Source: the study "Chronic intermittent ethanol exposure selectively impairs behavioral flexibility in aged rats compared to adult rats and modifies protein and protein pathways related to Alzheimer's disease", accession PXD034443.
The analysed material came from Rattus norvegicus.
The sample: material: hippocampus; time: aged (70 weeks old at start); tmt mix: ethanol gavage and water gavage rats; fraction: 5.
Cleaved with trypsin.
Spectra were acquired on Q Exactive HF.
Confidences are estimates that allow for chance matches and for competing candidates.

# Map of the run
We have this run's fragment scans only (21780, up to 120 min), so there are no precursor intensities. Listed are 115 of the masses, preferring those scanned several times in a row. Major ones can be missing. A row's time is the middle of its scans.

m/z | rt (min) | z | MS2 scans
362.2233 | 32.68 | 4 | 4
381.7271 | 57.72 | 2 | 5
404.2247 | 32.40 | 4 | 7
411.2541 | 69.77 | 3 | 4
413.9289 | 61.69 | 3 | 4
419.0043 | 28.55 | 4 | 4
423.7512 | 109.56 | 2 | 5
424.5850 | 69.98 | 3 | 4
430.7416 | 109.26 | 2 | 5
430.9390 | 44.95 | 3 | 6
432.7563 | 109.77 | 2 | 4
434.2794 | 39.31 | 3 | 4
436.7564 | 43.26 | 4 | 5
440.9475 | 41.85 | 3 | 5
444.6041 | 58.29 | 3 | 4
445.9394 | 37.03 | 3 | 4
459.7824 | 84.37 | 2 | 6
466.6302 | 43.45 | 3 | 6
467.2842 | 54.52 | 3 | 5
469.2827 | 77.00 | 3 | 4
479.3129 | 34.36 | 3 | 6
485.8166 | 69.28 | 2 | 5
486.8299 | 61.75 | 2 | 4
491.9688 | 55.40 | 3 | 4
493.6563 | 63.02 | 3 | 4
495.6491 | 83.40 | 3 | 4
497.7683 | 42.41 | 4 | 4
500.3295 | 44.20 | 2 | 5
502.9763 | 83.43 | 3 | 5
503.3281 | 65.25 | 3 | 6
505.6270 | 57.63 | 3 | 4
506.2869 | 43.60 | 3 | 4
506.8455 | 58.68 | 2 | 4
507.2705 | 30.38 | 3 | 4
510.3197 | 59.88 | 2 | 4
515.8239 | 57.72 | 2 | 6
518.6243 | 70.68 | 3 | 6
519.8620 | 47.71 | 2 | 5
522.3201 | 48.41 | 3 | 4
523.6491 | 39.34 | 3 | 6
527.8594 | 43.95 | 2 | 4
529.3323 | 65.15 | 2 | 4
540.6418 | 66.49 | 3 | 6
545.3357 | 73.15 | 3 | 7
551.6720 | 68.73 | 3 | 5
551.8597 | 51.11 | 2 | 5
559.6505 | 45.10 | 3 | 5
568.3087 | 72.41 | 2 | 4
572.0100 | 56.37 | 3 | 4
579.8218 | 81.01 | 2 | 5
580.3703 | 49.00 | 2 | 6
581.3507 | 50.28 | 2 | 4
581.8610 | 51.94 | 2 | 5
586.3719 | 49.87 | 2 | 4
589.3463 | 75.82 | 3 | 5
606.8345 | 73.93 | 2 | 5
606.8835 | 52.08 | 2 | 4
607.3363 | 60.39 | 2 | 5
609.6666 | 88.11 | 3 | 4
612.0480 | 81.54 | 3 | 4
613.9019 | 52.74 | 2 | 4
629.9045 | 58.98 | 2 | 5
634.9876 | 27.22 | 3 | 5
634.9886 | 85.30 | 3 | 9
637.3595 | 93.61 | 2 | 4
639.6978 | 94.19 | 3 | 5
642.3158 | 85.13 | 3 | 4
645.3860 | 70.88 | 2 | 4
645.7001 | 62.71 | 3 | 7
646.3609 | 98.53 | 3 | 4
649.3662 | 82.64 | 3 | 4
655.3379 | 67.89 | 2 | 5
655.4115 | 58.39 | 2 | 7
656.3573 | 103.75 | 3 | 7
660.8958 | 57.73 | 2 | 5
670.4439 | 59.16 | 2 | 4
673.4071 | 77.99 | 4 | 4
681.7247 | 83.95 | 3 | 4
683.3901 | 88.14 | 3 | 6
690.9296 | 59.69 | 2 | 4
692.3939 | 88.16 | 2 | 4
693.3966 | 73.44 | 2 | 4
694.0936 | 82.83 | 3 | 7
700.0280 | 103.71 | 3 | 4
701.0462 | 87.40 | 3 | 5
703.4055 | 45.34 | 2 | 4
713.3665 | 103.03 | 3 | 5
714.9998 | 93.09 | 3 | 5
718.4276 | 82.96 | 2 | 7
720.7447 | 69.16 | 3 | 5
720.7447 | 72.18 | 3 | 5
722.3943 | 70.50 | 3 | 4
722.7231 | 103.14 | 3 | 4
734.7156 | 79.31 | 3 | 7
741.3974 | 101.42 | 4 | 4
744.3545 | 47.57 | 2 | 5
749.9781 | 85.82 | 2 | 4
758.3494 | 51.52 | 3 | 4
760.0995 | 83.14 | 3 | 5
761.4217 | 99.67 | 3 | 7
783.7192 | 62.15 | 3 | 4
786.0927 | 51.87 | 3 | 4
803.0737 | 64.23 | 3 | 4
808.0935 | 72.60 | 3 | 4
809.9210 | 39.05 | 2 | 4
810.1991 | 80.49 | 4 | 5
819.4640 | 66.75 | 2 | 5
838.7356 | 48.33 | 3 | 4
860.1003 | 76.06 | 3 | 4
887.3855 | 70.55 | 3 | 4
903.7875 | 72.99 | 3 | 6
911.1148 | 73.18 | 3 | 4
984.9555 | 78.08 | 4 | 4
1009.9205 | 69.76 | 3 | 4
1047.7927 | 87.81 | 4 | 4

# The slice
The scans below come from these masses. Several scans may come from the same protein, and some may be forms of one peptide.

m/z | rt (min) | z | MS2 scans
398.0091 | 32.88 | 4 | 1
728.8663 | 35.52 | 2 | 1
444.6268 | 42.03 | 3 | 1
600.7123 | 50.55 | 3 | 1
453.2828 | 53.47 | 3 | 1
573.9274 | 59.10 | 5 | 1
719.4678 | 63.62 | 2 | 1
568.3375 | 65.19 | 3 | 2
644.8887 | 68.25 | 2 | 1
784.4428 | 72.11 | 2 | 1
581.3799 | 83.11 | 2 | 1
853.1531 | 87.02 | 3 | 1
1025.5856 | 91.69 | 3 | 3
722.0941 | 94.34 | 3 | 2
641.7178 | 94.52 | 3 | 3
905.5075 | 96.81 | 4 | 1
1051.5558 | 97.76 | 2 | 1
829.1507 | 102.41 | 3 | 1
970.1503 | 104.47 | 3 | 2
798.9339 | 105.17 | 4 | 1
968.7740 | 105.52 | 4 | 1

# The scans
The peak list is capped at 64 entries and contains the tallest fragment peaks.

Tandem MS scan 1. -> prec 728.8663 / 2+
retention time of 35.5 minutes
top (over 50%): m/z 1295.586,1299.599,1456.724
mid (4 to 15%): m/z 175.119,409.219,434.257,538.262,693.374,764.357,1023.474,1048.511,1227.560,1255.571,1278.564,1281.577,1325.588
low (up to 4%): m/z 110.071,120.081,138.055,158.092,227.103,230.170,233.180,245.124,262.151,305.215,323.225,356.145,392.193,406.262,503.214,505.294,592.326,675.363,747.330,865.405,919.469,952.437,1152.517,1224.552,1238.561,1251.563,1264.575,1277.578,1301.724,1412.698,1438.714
Best hit: [TMTpro]-EASTPEEFSR
Confidence: 99%
Source protein: Citron rho-interacting kinase (Cit, E9PSL7)
Fragment annotation: 175.12 = y1, 262.15 = y2, 409.22 = y3, 538.26 = y4, 764.36 = y6, 865.41 = y7, 952.44 = y8, 1023.47 = y9, 434.26 = b1, 505.29 = b2, 592.33 = b3, 693.37 = b4, 919.47 = b6, 1048.51 = b7, 158.09 = y1-NH3, 245.12 = y2-NH3, 392.19 = y3-NH3, 747.33 = y6-NH3, 675.36 = b4-H2O, 406.26 = a1, 1456.72 = prec, 356.15 = PEE internal, 503.21 = PEEF internal, 120.08 = immonium F, 305.22 = whole tag

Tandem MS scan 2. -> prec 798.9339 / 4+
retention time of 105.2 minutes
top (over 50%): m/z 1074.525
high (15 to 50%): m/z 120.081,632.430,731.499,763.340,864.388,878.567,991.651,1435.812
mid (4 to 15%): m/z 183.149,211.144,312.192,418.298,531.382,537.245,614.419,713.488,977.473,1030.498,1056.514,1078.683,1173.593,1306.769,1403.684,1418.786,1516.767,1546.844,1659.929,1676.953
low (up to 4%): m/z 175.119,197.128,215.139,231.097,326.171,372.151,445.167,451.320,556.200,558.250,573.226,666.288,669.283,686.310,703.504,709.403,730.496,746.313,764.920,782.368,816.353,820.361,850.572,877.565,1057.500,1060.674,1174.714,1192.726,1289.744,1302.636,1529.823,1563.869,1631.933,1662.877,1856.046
Best hit: [TMTpro]-ILTVFLSNNEQILTEVPITPETTC[Carbamidomethyl]R
Confidence: 99%
Source protein: Protein phosphatase 1, regulatory subunit 13B (Ppp1r13b, A0ABK0LM46)
Fragment annotation: 175.12 = y1, 537.25 = y4, 666.29 = y5, 763.34 = y6, 864.39 = y7, 977.47 = y8, 1074.53 = y9, 1173.59 = y10, 1302.64 = y11, 1403.68 = y12, 1516.77 = y13, 418.30 = b1, 531.38 = b2, 632.43 = b3, 731.50 = b4, 878.57 = b5, 991.65 = b6, 1078.68 = b7, 1192.73 = b8, 1306.77 = b9, 1435.81 = b10, 1563.87 = b11, 1676.95 = b12, 746.31 = y6-NH3, 1056.51 = y9-H2O, 1057.50 = y9-NH3, 614.42 = b3-H2O, 713.49 = b4-H2O, 1060.67 = b7-H2O, 1174.71 = b8-H2O, 1289.74 = b9-NH3, 1418.79 = b10-NH3, 1546.84 = b11-NH3, 1659.93 = b12-NH3, 703.50 = a4, 850.57 = a5, 183.15 = PI-CO internal, 197.13 = VP internal, 211.14 = PI internal, 215.14 = LT internal, 231.10 = TE internal, 312.19 = PIT internal, 326.17 = EVP internal, 372.15 = NEQ internal, 445.17 = SNNE internal, 120.08 = immonium F

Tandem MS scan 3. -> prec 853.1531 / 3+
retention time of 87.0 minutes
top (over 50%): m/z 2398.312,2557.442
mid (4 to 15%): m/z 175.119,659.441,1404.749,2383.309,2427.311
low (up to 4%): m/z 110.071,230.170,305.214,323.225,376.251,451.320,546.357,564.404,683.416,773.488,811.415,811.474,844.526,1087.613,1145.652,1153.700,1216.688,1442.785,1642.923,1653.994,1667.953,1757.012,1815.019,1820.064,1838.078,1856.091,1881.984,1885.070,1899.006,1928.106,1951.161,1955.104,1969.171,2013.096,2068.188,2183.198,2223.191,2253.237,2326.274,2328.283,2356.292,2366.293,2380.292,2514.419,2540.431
Best hit: [TMTpro]-AGLLPSGPRPGYTAIQALLSDR
Confidence: 90%
Source protein: NADPH:adrenodoxin oxidoreductase, mitochondrial (Fdxr, P56522)
Fragment annotation: 175.12 = y1, 1087.61 = y10, 1404.75 = y13, 1899.01 = y18, 376.25 = b1, 546.36 = b3, 659.44 = b4, 1153.70 = b9, 1642.92 = b14, 1955.10 = b17, 2068.19 = b18, 1881.98 = y18-NH3, 2366.29 = b21-NH3, 2557.44 = prec, 305.21 = whole tag

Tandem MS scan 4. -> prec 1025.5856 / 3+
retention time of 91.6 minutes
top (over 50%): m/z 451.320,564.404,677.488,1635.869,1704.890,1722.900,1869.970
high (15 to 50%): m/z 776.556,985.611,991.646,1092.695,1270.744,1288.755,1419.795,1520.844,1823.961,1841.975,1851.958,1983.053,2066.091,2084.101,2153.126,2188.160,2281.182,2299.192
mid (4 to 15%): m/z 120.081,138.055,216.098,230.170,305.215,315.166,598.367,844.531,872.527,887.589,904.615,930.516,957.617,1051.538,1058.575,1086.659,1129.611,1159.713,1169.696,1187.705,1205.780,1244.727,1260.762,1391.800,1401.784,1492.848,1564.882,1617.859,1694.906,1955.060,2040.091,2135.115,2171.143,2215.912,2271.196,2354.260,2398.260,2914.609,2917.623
Best hit: [TMTpro]-RGPTGVITTTMTDSFLTSQVLLK[TMTpro]
Confidence: 99%
Source protein: NADPH:adrenodoxin oxidoreductase, mitochondrial (Fdxr, P56522)
Fragment annotation: 451.32 = y1, 564.40 = y2, 677.49 = y3, 776.56 = y4, 904.62 = y5, 991.65 = y6, 1092.70 = y7, 1205.78 = y8, 872.53 = b6, 985.61 = b7, 1086.66 = b8, 1187.71 = b9, 1288.76 = b10, 1419.80 = b11, 1520.84 = b12, 1635.87 = b13, 1722.90 = b14, 1869.97 = b15, 1983.05 = b16, 2084.10 = b17, 2171.14 = b18, 2299.19 = b19, 2398.26 = b20, 887.59 = y5-NH3, 598.37 = b3-NH3, 1169.70 = b9-H2O, 1270.74 = b10-H2O, 1401.78 = b11-H2O, 1617.86 = b13-H2O, 1704.89 = b14-H2O, 1851.96 = b15-H2O, 2066.09 = b17-H2O, 2153.13 = b18-H2O, 2281.18 = b19-H2O, 844.53 = a6, 957.62 = a7, 1159.71 = a9, 1260.76 = a10, 1391.80 = a11, 1492.85 = a12, 1694.91 = a14, 1841.98 = a15, 1955.06 = a16, 2271.20 = a19, 216.10 = SQ internal, 315.17 = SQV internal, 120.08 = immonium F, 305.22 = whole tag

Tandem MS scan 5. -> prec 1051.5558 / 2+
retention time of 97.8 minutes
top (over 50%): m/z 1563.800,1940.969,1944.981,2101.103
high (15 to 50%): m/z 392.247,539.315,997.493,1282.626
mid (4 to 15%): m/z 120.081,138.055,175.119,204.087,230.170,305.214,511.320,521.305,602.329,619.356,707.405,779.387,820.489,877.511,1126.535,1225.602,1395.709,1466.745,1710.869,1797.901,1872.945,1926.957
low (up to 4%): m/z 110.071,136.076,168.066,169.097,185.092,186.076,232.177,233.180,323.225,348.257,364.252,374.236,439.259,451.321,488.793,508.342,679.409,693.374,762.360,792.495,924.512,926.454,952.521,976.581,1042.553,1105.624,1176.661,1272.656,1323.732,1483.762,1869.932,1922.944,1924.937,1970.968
Best hit: [TMTpro]-SFPAIGVEAFC[Carbamidomethyl]PSFLR
Confidence: 99%
Source protein: Ephrin type-A receptor 6 (Epha6, P54758)
Fragment annotation: 175.12 = y1, 619.36 = y5, 779.39 = y6, 926.45 = y7, 997.49 = y8, 1126.54 = y9, 1225.60 = y10, 1282.63 = y11, 1395.71 = y12, 1466.75 = y13, 1563.80 = y14, 1710.87 = y15, 392.25 = b1, 539.32 = b2, 707.41 = b4, 820.49 = b5, 877.51 = b6, 976.58 = b7, 1105.62 = b8, 1176.66 = b9, 1323.73 = b10, 1483.76 = b11, 602.33 = y5-NH3, 762.36 = y6-NH3, 521.31 = b2-H2O, 364.25 = a1, 511.32 = a2, 679.41 = a4, 792.50 = a5, 1042.55 = prec-H2O 2+, 169.10 = PA internal, 185.09 = PS internal, 120.08 = immonium F, 305.21 = whole tag

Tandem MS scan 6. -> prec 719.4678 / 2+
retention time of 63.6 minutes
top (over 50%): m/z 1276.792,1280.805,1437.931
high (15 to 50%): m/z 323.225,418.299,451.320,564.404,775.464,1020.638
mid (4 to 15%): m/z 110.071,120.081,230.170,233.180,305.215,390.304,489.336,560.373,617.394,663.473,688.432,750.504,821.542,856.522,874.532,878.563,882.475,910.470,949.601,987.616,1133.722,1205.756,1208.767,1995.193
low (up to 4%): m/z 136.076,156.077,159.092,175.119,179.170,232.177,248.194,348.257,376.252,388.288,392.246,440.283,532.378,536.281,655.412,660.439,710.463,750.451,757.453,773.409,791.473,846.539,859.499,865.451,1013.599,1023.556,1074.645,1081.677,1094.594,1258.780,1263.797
Best hit: [TMTpro]-LAAGASVLK[TMTpro]
Confidence: 99%
Source protein: SH3 domain-binding protein 1 (Sh3bp1, D3ZFJ3)
Fragment annotation: 451.32 = y1, 564.40 = y2, 663.47 = y3, 750.50 = y4, 821.54 = y5, 878.56 = y6, 949.60 = y7, 1020.64 = y8, 418.30 = b1, 489.34 = b2, 560.37 = b3, 617.39 = b4, 688.43 = b5, 775.46 = b6, 874.53 = b7, 987.62 = b8, 757.45 = b6-H2O, 856.52 = b7-H2O, 390.30 = a1, 532.38 = a3, 660.44 = a5, 846.54 = a7, 710.46 = prec-H2O 2+, 1437.93 = prec, 305.22 = whole tag

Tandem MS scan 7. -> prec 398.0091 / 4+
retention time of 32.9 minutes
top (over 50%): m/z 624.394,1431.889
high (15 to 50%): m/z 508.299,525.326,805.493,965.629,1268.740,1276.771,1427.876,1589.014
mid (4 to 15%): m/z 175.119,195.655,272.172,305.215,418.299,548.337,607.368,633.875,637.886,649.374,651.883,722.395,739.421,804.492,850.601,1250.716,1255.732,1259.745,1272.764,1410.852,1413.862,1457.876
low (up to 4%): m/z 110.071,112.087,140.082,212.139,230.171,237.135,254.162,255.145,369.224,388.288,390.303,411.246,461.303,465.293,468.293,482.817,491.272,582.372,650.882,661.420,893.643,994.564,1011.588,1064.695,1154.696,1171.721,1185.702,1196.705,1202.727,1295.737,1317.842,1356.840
Best hit: [TMTpro]-IK[TMTpro]DVPRPR
Confidence: 99%
Source protein: NADPH:adrenodoxin oxidoreductase, mitochondrial (Fdxr, P56522)
Fragment annotation: 175.12 = y1, 272.17 = y2, 525.33 = y4, 624.39 = y5, 739.42 = y6, 1171.72 = y7, 418.30 = b1, 850.60 = b2, 965.63 = b3, 1064.70 = b4, 1317.84 = b6, 254.16 = y2-H2O, 255.15 = y2-NH3, 411.25 = y3-NH3, 508.30 = y4-NH3, 607.37 = y5-NH3, 722.40 = y6-NH3, 1154.70 = y7-NH3, 390.30 = a1, 1589.01 = prec, 548.34 = K[TMTpro]D internal, 112.09 = immonium R-NH3, 305.22 = whole tag

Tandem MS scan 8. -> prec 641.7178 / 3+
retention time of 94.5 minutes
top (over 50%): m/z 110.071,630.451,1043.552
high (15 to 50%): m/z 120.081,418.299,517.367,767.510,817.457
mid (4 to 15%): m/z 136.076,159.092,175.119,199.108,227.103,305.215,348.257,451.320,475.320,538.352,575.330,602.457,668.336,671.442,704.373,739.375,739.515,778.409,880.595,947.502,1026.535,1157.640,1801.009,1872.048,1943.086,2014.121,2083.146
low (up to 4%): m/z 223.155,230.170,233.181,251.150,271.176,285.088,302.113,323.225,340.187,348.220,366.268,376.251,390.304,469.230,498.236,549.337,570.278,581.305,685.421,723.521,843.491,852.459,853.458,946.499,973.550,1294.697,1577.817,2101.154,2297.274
Best hit: [TMTpro]-IVLHLPEIETWLR
Confidence: 99%
Source protein: A-kinase anchor protein 6 (Akap6, Q9WVC7)
Fragment annotation: 175.12 = y1, 575.33 = y4, 704.37 = y5, 817.46 = y6, 946.50 = y7, 1043.55 = y8, 418.30 = b1, 517.37 = b2, 630.45 = b3, 767.51 = b4, 880.60 = b5, 271.18 = y2-NH3, 1026.54 = y8-NH3, 390.30 = a1, 602.46 = a3, 739.52 = a4, 199.11 = PE-CO internal, 223.16 = LH-CO internal, 227.10 = PE internal, 251.15 = LH internal, 340.19 = LPE internal, 469.23 = PEIE internal, 570.28 = PEIET internal, 110.07 = immonium H, 159.09 = immonium W, 305.22 = whole tag

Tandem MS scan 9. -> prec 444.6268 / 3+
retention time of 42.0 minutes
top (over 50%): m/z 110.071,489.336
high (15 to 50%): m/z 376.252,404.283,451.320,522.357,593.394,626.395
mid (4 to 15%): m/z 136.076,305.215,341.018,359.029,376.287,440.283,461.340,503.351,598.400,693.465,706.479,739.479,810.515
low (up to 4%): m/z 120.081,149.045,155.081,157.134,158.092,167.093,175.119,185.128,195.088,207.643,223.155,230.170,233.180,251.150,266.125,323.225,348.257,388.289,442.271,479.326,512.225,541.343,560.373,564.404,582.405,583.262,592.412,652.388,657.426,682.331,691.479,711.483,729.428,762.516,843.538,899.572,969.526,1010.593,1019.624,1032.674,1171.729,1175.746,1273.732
Best hit: [TMTpro]-IAALHAK[TMTpro]
Confidence: 80%
Could also be: something unlisted, probability 20%
Source protein: Protein MMS22-like (Mms22l, D3ZS39), if the peptide is right
Fragment annotation: 451.32 = y1, 522.36 = y2, 843.54 = y5, 489.34 = b2, 560.37 = b3, 810.52 = b5, 461.34 = a2, 157.13 = AL-CO internal, 185.13 = AL internal, 223.16 = LH-CO internal, 251.15 = LH internal, 110.07 = immonium H, 305.22 = whole tag

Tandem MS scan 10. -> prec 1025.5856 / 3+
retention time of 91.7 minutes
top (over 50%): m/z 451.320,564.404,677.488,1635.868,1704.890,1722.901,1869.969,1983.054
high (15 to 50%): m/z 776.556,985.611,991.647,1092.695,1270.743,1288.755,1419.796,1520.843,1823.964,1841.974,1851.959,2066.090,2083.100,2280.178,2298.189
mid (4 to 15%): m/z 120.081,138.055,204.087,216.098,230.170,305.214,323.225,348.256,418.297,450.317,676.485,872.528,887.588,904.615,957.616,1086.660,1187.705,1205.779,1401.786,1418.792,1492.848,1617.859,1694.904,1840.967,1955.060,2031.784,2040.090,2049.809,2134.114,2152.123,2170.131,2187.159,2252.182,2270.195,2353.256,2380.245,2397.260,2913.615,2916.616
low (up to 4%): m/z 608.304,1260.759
Same precursor as scan 4 and at about the same time. The peaks in common include that scan's y1, y2, y3, y4, y5, y6, y7 and y8.
Best hit: [TMTpro]-RGPTGVITTTMTDSFLTSQVLLK[TMTpro]
Confidence: 99%
Source protein: NADPH:adrenodoxin oxidoreductase, mitochondrial (Fdxr, P56522)
Fragment annotation: 451.32 = y1, 564.40 = y2, 677.49 = y3, 776.56 = y4, 904.62 = y5, 991.65 = y6, 1092.70 = y7, 1205.78 = y8, 872.53 = b6, 985.61 = b7, 1086.66 = b8, 1187.71 = b9, 1288.76 = b10, 1419.80 = b11, 1520.84 = b12, 1635.87 = b13, 1722.90 = b14, 1869.97 = b15, 1983.05 = b16, 887.59 = y5-NH3, 1270.74 = b10-H2O, 1401.79 = b11-H2O, 1617.86 = b13-H2O, 1704.89 = b14-H2O, 1851.96 = b15-H2O, 2066.09 = b17-H2O, 2380.25 = b20-H2O, 957.62 = a7, 1260.76 = a10, 1492.85 = a12, 1694.90 = a14, 1841.97 = a15, 1955.06 = a16, 216.10 = SQ internal, 120.08 = immonium F, 305.21 = whole tag

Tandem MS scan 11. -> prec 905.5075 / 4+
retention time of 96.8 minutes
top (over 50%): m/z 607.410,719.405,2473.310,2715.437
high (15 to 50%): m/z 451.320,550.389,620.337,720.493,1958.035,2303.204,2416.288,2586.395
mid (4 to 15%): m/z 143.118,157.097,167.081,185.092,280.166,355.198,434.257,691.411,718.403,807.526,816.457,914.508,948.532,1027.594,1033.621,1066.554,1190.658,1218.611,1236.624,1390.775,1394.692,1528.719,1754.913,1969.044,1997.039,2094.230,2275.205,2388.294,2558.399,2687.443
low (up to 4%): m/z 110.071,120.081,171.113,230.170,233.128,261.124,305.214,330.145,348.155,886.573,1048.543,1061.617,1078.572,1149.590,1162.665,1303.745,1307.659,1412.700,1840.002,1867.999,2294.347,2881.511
Best hit: [TMTpro]-EWVPYSTSASLYIRPTFIGIEPSLGVK[TMTpro]
Confidence: 99%
Source protein: Branched-chain-amino-acid aminotransferase, cytosolic (Bcat1, P54690)
Fragment annotation: 451.32 = y1, 550.39 = y2, 607.41 = y3, 720.49 = y4, 807.53 = y5, 1033.62 = y7, 2094.23 = y16, 2294.35 = y18, 434.26 = b1, 620.34 = b2, 719.41 = b3, 816.46 = b4, 1066.55 = b6, 1412.70 = b10, 1958.04 = b14, 1078.57 = b16 2+, 2303.20 = b17, 2416.29 = b18, 2473.31 = b19, 2586.40 = b20, 2715.44 = b21, 886.57 = y6-H2O, 1048.54 = b6-H2O, 1149.59 = b7-H2O, 1236.62 = b8-H2O, 1307.66 = b9-H2O, 1394.69 = b10-H2O, 2881.51 = b23-H2O, 691.41 = a3, 2275.21 = a17, 2388.29 = a18, 2558.40 = a20, 2687.44 = a21, 143.12 = IG-CO internal, 157.10 = GV internal, 167.08 = PS-H2O internal, 171.11 = IG internal, 185.09 = PS internal, 233.13 = PY-CO internal, 261.12 = PY internal, 330.15 = PYS-H2O internal, 348.16 = PYS internal, 355.20 = PSLG internal, 120.08 = immonium F, 305.21 = whole tag

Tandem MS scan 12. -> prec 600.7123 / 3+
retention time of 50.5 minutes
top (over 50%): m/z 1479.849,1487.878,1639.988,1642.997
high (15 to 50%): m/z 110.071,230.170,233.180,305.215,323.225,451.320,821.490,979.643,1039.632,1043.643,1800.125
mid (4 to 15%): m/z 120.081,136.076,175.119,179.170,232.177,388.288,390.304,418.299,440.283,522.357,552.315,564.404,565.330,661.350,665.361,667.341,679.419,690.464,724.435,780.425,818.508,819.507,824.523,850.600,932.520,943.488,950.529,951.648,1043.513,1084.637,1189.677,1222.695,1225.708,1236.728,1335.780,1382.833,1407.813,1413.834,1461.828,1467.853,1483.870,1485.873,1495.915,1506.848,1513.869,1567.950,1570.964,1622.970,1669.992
Best hit: [TMTpro]-LK[TMTpro]EPC[Carbamidomethyl]LK[TMTpro]
Confidence: 99%
Source protein: Dynamin-2 (Dnm2, P39052)
Fragment annotation: 451.32 = y1, 564.40 = y2, 724.44 = y3, 821.49 = y4, 950.53 = y5, 1382.83 = y6, 418.30 = b1, 850.60 = b2, 979.64 = b3, 1236.73 = b5, 932.52 = y5-H2O, 390.30 = a1, 951.65 = a3, 1800.13 = prec, 305.22 = whole tag

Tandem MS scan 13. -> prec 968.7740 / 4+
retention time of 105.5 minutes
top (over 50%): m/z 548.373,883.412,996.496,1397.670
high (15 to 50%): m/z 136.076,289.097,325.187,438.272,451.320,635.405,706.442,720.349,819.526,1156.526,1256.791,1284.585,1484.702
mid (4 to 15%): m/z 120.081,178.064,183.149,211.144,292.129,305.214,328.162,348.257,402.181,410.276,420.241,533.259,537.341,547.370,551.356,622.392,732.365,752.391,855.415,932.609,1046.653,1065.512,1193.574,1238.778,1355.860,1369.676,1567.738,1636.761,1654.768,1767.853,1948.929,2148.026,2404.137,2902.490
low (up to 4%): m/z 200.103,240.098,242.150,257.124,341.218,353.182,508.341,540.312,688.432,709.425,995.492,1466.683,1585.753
Best hit: [TMTpro]-DEGNYIC[Carbamidomethyl]QISTSLYQAQQIVPLNILASPK[TMTpro]
Confidence: 99%
Source protein: Tapasin-related protein (Tapbpl, A6ILT2)
Fragment annotation: 451.32 = y1, 548.37 = y2, 635.41 = y3, 706.44 = y4, 819.53 = y5, 932.61 = y6, 1046.65 = y7, 1256.79 = y9, 1355.86 = y10, 420.24 = b1, 720.35 = b4, 883.41 = b5, 996.50 = b6, 1156.53 = b7, 1284.59 = b8, 1397.67 = b9, 1484.70 = b10, 1585.75 = b11, 1948.93 = b14, 2148.03 = b16, 2404.14 = b18, 688.43 = y4-H2O, 1238.78 = y9-H2O, 1466.68 = b10-H2O, 1567.74 = b11-H2O, 1654.77 = b12-H2O, 1767.85 = b13-H2O, 855.42 = a5, 1369.68 = a9, 183.15 = PL-CO internal, 200.10 = QA internal, 211.14 = PL internal, 242.15 = QI internal, 257.12 = QQ internal, 289.10 = C[Carbamidomethyl]Q internal, 292.13 = YQ internal, 325.19 = PLN internal, 328.16 = QAQ internal, 341.22 = QIV internal, 402.18 = IC[Carbamidomethyl]Q internal, 438.27 = QIVP internal, 551.36 = PLNIL internal, 622.39 = PLNILA internal, 136.08 = immonium Y, 305.21 = whole tag

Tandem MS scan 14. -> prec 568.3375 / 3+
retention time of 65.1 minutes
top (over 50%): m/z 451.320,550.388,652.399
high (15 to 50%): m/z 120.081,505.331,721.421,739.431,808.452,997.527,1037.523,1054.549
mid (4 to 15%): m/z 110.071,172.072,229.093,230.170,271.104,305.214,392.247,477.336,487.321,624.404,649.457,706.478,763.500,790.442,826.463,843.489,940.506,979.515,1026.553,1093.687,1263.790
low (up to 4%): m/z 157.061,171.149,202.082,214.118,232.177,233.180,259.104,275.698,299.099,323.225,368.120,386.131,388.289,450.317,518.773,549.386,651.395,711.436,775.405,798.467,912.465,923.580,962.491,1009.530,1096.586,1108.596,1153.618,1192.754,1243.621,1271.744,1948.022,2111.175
Best hit: [TMTpro]-SLFSSNGGVVK[TMTpro]
Confidence: 99%
Source protein: Polypyrimidine tract-binding protein 1 (Ptbp1, Q00438)
Fragment annotation: 451.32 = y1, 550.39 = y2, 275.70 = y2 2+, 649.46 = y3, 706.48 = y4, 763.50 = y5, 392.25 = b1, 505.33 = b2, 652.40 = b3, 739.43 = b4, 826.46 = b5, 940.51 = b6, 997.53 = b7, 1054.55 = b8, 1153.62 = b9, 487.32 = b2-H2O, 721.42 = b4-H2O, 808.45 = b5-H2O, 979.52 = b7-H2O, 1037.52 = b8-NH3, 477.34 = a2, 624.40 = a3, 711.44 = a4, 798.47 = a5, 1026.55 = a8, 172.07 = NG internal, 202.08 = SN internal, 214.12 = GGV internal, 229.09 = NGG internal, 259.10 = SNG internal, 120.08 = immonium F, 305.21 = whole tag

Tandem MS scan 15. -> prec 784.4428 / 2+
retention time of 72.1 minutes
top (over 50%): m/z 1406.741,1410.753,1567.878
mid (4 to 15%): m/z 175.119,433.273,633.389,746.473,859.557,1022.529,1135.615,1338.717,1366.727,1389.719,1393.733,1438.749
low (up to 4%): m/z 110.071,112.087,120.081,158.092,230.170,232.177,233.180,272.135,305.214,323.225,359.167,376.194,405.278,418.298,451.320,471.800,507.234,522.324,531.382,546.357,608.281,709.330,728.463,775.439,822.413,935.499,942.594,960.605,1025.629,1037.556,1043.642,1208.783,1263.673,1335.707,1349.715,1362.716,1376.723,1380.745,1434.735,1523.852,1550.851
Best hit: [TMTpro]-QLSLLTTMSNR
Confidence: 99%
Source protein: Vitamin D-binding protein (Gc, A0A8I5ZW66)
Fragment annotation: 175.12 = y1, 376.19 = y3, 507.23 = y4, 608.28 = y5, 709.33 = y6, 822.41 = y7, 935.50 = y8, 1022.53 = y9, 1135.62 = y10, 433.27 = b1, 546.36 = b2, 633.39 = b3, 746.47 = b4, 859.56 = b5, 960.61 = b6, 158.09 = y1-NH3, 272.14 = y2-NH3, 359.17 = y3-NH3, 728.46 = b4-H2O, 942.59 = b6-H2O, 1043.64 = b7-H2O, 405.28 = a1, 775.44 = prec-H2O 2+, 1567.88 = prec, 112.09 = immonium R-NH3, 305.21 = whole tag

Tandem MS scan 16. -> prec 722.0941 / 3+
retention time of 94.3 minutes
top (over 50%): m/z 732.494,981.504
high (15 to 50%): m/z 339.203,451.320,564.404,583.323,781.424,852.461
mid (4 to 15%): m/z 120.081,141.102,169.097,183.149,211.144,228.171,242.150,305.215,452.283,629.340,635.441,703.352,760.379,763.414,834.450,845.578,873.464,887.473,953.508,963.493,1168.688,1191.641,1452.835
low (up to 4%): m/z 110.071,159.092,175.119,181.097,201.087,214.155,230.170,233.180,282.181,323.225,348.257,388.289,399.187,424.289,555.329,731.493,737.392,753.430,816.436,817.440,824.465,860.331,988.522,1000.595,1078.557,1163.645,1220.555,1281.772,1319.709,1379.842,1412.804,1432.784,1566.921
Best hit: [TMTpro]-FMPTAEPLQLPAIK[TMTpro]
Confidence: 99%
Source protein: Vitamin D-binding protein (Gc, A0A8I5ZW66)
Fragment annotation: 451.32 = y1, 564.40 = y2, 635.44 = y3, 732.49 = y4, 845.58 = y5, 452.28 = b1, 583.32 = b2, 781.42 = b4, 852.46 = b5, 981.50 = b6, 1078.56 = b7, 1191.64 = b8, 1319.71 = b9, 1432.78 = b10, 763.41 = b4-H2O, 834.45 = b5-H2O, 963.49 = b6-H2O, 424.29 = a1, 555.33 = a2, 753.43 = a4, 824.47 = a5, 953.51 = a6, 1163.65 = a8, 141.10 = PA-CO internal, 169.10 = PA internal, 183.15 = PL-CO internal, 201.09 = AE internal, 211.14 = PL internal, 214.16 = LQ-CO internal, 242.15 = LQ internal, 282.18 = LPA internal, 339.20 = PLQ internal, 399.19 = PTAE internal, 120.08 = immonium F, 305.22 = whole tag

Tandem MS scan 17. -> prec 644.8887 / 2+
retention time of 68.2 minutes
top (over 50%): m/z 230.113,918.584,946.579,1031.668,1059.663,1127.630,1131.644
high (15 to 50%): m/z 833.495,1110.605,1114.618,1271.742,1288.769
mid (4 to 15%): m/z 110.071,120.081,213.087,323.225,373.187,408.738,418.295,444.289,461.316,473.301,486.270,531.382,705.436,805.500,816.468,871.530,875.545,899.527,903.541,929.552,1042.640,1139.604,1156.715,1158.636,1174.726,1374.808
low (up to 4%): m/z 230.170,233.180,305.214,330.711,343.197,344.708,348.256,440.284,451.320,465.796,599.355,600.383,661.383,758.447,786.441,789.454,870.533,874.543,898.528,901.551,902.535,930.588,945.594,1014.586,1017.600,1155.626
Best hit: [TMTpro]-RPFQLLPN
Confidence: 99%
Source protein: ArfGAP with GTPase domain, ankyrin repeat and PH domain 3 (Agap3, G3V9Z5)
Fragment annotation: 230.11 = y2, 343.20 = y3, 461.32 = b1, 705.44 = b3, 833.50 = b4, 946.58 = b5, 1059.66 = b6, 1156.72 = b7, 213.09 = y2-NH3, 816.47 = b4-NH3, 408.74 = b4-NH3 2+, 929.55 = b5-NH3, 1042.64 = b6-NH3, 805.50 = a4, 918.58 = a5, 1031.67 = a6, 1288.77 = prec, 373.19 = PFQ internal, 486.27 = PFQL internal, 599.36 = PFQLL internal, 120.08 = immonium F, 305.21 = whole tag

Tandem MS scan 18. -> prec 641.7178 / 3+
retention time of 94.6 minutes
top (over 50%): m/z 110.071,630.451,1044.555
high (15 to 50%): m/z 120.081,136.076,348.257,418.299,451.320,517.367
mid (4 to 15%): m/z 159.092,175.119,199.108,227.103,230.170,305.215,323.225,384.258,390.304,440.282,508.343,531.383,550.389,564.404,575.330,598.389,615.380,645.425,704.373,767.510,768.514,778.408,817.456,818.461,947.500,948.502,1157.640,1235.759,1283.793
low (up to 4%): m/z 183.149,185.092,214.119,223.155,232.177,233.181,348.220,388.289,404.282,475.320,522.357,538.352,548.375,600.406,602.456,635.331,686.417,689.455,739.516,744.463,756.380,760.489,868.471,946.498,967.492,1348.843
Same precursor as scan 8 and at about the same time. Shared peaks include that scan's b2, b3, b4, y1, y4, y5, y6 and y7.
Best hit: [TMTpro]-IVLHLPEIETWLR
Confidence: 99%
Source protein: A-kinase anchor protein 6 (Akap6, Q9WVC7)
Fragment annotation: 175.12 = y1, 575.33 = y4, 704.37 = y5, 817.46 = y6, 946.50 = y7, 418.30 = b1, 517.37 = b2, 630.45 = b3, 767.51 = b4, 384.26 = b4 2+, 390.30 = a1, 602.46 = a3, 739.52 = a4, 199.11 = PE-CO internal, 227.10 = PE internal, 110.07 = immonium H, 159.09 = immonium W, 305.22 = whole tag

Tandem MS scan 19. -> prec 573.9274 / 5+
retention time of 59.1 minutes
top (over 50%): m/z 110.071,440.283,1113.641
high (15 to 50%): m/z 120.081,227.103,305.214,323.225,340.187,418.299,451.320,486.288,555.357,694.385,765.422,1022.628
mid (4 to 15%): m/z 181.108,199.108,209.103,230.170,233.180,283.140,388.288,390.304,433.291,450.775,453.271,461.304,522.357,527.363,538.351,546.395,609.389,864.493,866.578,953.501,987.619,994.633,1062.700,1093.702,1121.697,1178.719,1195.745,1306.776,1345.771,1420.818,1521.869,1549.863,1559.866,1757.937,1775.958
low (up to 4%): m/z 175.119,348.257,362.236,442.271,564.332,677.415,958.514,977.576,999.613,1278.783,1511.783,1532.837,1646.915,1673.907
Best hit: no reliable match

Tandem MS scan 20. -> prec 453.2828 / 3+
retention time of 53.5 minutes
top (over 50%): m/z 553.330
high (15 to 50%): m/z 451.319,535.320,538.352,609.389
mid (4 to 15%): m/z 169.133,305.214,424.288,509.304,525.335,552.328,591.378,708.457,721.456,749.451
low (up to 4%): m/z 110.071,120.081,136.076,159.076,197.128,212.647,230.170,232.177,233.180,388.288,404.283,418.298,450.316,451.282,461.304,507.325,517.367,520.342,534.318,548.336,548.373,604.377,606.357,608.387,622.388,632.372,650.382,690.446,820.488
Best hit: [TMTpro]-FTPVASK[TMTpro]
Confidence: 99%
Source protein: Zyxin (Zyx, D4A7U1)
Fragment annotation: 451.32 = y1, 538.35 = y2, 609.39 = y3, 708.46 = y4, 553.33 = b2, 650.38 = b3, 749.45 = b4, 820.49 = b5, 520.34 = y2-H2O, 591.38 = y3-H2O, 690.45 = y4-H2O, 535.32 = b2-H2O, 632.37 = b3-H2O, 424.29 = a1, 525.34 = a2, 622.39 = a3, 721.46 = a4, 159.08 = AS internal, 169.13 = PV-CO internal, 197.13 = PV internal, 120.08 = immonium F, 305.21 = whole tag

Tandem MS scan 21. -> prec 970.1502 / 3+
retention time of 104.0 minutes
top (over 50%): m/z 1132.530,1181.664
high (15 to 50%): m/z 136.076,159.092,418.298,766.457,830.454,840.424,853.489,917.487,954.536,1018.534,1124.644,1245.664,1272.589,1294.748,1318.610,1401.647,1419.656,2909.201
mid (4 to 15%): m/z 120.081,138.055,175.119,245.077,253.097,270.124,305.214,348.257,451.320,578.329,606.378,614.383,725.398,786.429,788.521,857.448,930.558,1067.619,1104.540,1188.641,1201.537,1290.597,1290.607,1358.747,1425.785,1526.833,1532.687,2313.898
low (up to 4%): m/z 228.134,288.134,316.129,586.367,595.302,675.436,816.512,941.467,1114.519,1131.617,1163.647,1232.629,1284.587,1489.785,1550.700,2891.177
Best hit: [TMTpro]-IC[Carbamidomethyl]FDEYWTMIGGITSPM[Oxidation]ANLIR
Confidence: 99%
Source protein: Protein S100-A16 (S100a16, A6J6N9)
Fragment annotation: 175.12 = y1, 586.37 = y5, 830.45 = y7, 917.49 = y8, 1018.53 = y9, 1131.62 = y10, 1188.64 = y11, 1245.66 = y12, 1358.75 = y13, 1489.79 = y14, 418.30 = b1, 578.33 = b2, 725.40 = b3, 840.42 = b4, 1132.53 = b6, 1318.61 = b7, 1419.66 = b8, 1550.70 = b9, 766.46 = y7-CH4SO, 853.49 = y8-CH4SO, 954.54 = y9-CH4SO, 1067.62 = y10-CH4SO, 1124.64 = y11-CH4SO, 1181.66 = y12-CH4SO, 1294.75 = y13-CH4SO, 1425.79 = y14-CH4SO, 1526.83 = y15-CH4SO, 1114.52 = b6-H2O, 1401.65 = b8-H2O, 1532.69 = b9-H2O, 1104.54 = a6, 1290.61 = a7, 228.13 = NL internal, 245.08 = DE internal, 270.12 = WT-H2O internal, 288.13 = WT internal, 120.08 = immonium F, 136.08 = immonium Y, 159.09 = immonium W, 305.21 = whole tag

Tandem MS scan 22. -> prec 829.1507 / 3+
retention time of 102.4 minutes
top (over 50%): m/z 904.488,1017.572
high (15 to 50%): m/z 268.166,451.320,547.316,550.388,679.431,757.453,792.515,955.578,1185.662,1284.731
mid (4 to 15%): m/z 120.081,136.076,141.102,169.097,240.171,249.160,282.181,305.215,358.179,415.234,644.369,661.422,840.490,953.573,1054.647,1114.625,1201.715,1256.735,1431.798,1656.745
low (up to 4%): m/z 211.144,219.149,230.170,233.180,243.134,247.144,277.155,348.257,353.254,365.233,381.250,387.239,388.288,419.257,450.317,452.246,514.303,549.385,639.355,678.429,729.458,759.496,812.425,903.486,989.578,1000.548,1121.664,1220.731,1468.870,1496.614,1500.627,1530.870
Best hit: [TMTpro]-NQPLM[Oxidation]LPAVFVYIEVK[TMTpro]
Confidence: 99%
Source protein: 1-phosphatidylinositol 4,5-bisphosphate phosphodiesterase beta-1 (Plcb1, P10687)
Fragment annotation: 451.32 = y1, 550.39 = y2, 679.43 = y3, 792.52 = y4, 955.58 = y5, 1054.65 = y6, 1201.72 = y7, 1468.87 = y10, 419.26 = b1, 547.32 = b2, 644.37 = b3, 757.45 = b4, 904.49 = b5, 1017.57 = b6, 1114.63 = b7, 1185.66 = b8, 1284.73 = b9, 1431.80 = b10, 1530.87 = b11, 661.42 = y3-H2O, 840.49 = b5-CH4SO, 953.57 = b6-CH4SO, 1000.55 = b6-NH3, 1121.66 = b8-CH4SO, 1220.73 = b9-CH4SO, 729.46 = a4, 989.58 = a6, 1256.74 = a9, 141.10 = PA-CO internal, 169.10 = PA internal, 211.14 = PL internal, 219.15 = VF-CO internal, 243.13 = IE internal, 247.14 = VF internal, 249.16 = YI-CO internal, 268.17 = PAV internal, 277.16 = YI internal, 282.18 = LPA internal, 358.18 = PLM[Oxidation] internal, 381.25 = LPAV internal, 415.23 = PAVF internal, 514.30 = PAVFV internal, 639.36 = PLM[Oxidation]LPA internal, 120.08 = immonium F, 136.08 = immonium Y, 305.22 = whole tag

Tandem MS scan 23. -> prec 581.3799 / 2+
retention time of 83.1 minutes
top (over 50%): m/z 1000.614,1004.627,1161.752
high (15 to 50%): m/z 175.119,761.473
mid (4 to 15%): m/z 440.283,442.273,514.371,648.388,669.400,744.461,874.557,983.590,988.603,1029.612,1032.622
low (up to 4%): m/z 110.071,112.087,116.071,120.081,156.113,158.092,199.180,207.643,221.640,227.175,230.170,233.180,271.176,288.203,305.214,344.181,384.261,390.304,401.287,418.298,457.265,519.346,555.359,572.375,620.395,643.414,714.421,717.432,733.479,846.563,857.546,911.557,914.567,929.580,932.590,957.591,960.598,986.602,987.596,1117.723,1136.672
Best hit: [TMTpro]-LTELLLR
Confidence: 60%
Could also be: [TMTpro]-LTELILR, probability 40%
Mass alone cannot separate the I and L versions.
Source protein: NADPH:adrenodoxin oxidoreductase, mitochondrial (Fdxr, P56522)
Fragment annotation, taking the likeliest candidate: 175.12 = y1, 288.20 = y2, 401.29 = y3, 514.37 = y4, 643.41 = y5, 744.46 = y6, 418.30 = b1, 519.35 = b2, 648.39 = b3, 761.47 = b4, 874.56 = b5, 158.09 = y1-NH3, 271.18 = y2-NH3, 384.26 = y3-NH3, 390.30 = a1, 620.40 = a3, 733.48 = a4, 846.56 = a5, 572.38 = prec-H2O 2+, 1161.75 = prec, 344.18 = TEL internal, 457.27 = TELL internal, 112.09 = immonium R-NH3, 305.21 = whole tag

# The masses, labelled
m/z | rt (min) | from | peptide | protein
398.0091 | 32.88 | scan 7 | [TMTpro]-IK[TMTpro]DVPRPR | Fdxr
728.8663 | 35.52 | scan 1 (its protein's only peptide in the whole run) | [TMTpro]-EASTPEEFSR | Cit (rests on one peptide)
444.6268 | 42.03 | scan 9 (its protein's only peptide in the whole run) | [TMTpro]-IAALHAK[TMTpro] (uncertain) | Mms22l, if the peptide is right (rests on one peptide)
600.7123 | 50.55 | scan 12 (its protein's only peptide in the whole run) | [TMTpro]-LK[TMTpro]EPC[Carbamidomethyl]LK[TMTpro] | Dnm2 (rests on one peptide)
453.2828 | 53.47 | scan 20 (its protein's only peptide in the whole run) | [TMTpro]-FTPVASK[TMTpro] | Zyx (rests on one peptide)
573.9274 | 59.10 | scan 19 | unknown | -
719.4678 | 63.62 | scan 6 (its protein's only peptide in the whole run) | [TMTpro]-LAAGASVLK[TMTpro] | Sh3bp1 (rests on one peptide)
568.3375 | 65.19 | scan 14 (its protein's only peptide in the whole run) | [TMTpro]-SLFSSNGGVVK[TMTpro] | Ptbp1 (rests on one peptide)
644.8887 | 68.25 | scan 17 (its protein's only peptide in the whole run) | [TMTpro]-RPFQLLPN | Agap3 (rests on one peptide)
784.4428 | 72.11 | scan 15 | [TMTpro]-QLSLLTTMSNR | Vitamin D-binding protein (A0A8I5ZW66)
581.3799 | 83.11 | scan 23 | [TMTpro]-LTELLLR (I or L uncertain) | Fdxr
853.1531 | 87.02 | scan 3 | [TMTpro]-AGLLPSGPRPGYTAIQALLSDR | Fdxr
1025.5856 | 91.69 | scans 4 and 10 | [TMTpro]-RGPTGVITTTMTDSFLTSQVLLK[TMTpro] | Fdxr
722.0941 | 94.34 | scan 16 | [TMTpro]-FMPTAEPLQLPAIK[TMTpro] | Vitamin D-binding protein (A0A8I5ZW66)
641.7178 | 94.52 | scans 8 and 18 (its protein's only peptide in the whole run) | [TMTpro]-IVLHLPEIETWLR | Akap6 (rests on one peptide)
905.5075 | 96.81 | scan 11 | [TMTpro]-EWVPYSTSASLYIRPTFIGIEPSLGVK[TMTpro] | Bcat1
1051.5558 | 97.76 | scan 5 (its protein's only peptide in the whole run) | [TMTpro]-SFPAIGVEAFC[Carbamidomethyl]PSFLR | Epha6 (rests on one peptide)
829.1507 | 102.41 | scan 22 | [TMTpro]-NQPLM[Oxidation]LPAVFVYIEVK[TMTpro] | Plcb1
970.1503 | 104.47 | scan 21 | [TMTpro]-IC[Carbamidomethyl]FDEYWTMIGGITSPM[Oxidation]ANLIR | S100a16
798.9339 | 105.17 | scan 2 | [TMTpro]-ILTVFLSNNEQILTEVPITPETTC[Carbamidomethyl]R | Ppp1r13b
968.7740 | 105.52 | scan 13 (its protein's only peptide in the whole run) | [TMTpro]-DEGNYIC[Carbamidomethyl]QISTSLYQAQQIVPLNILASPK[TMTpro] | Tapbpl (rests on one peptide)

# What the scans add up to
- Scans 3, 4, 7, 10 and 23: 4 peptides of NADPH:adrenodoxin oxidoreductase, mitochondrial (Fdxr, P56522). These scans cover residues 269-276, 279-285, 404-426 and 430-451 of its 494 residues.
- Scans 15 and 16: 2 peptides of Vitamin D-binding protein (Gc, A0A8I5ZW66). These scans cover residues 202-212 and 308-321 of its 512 residues.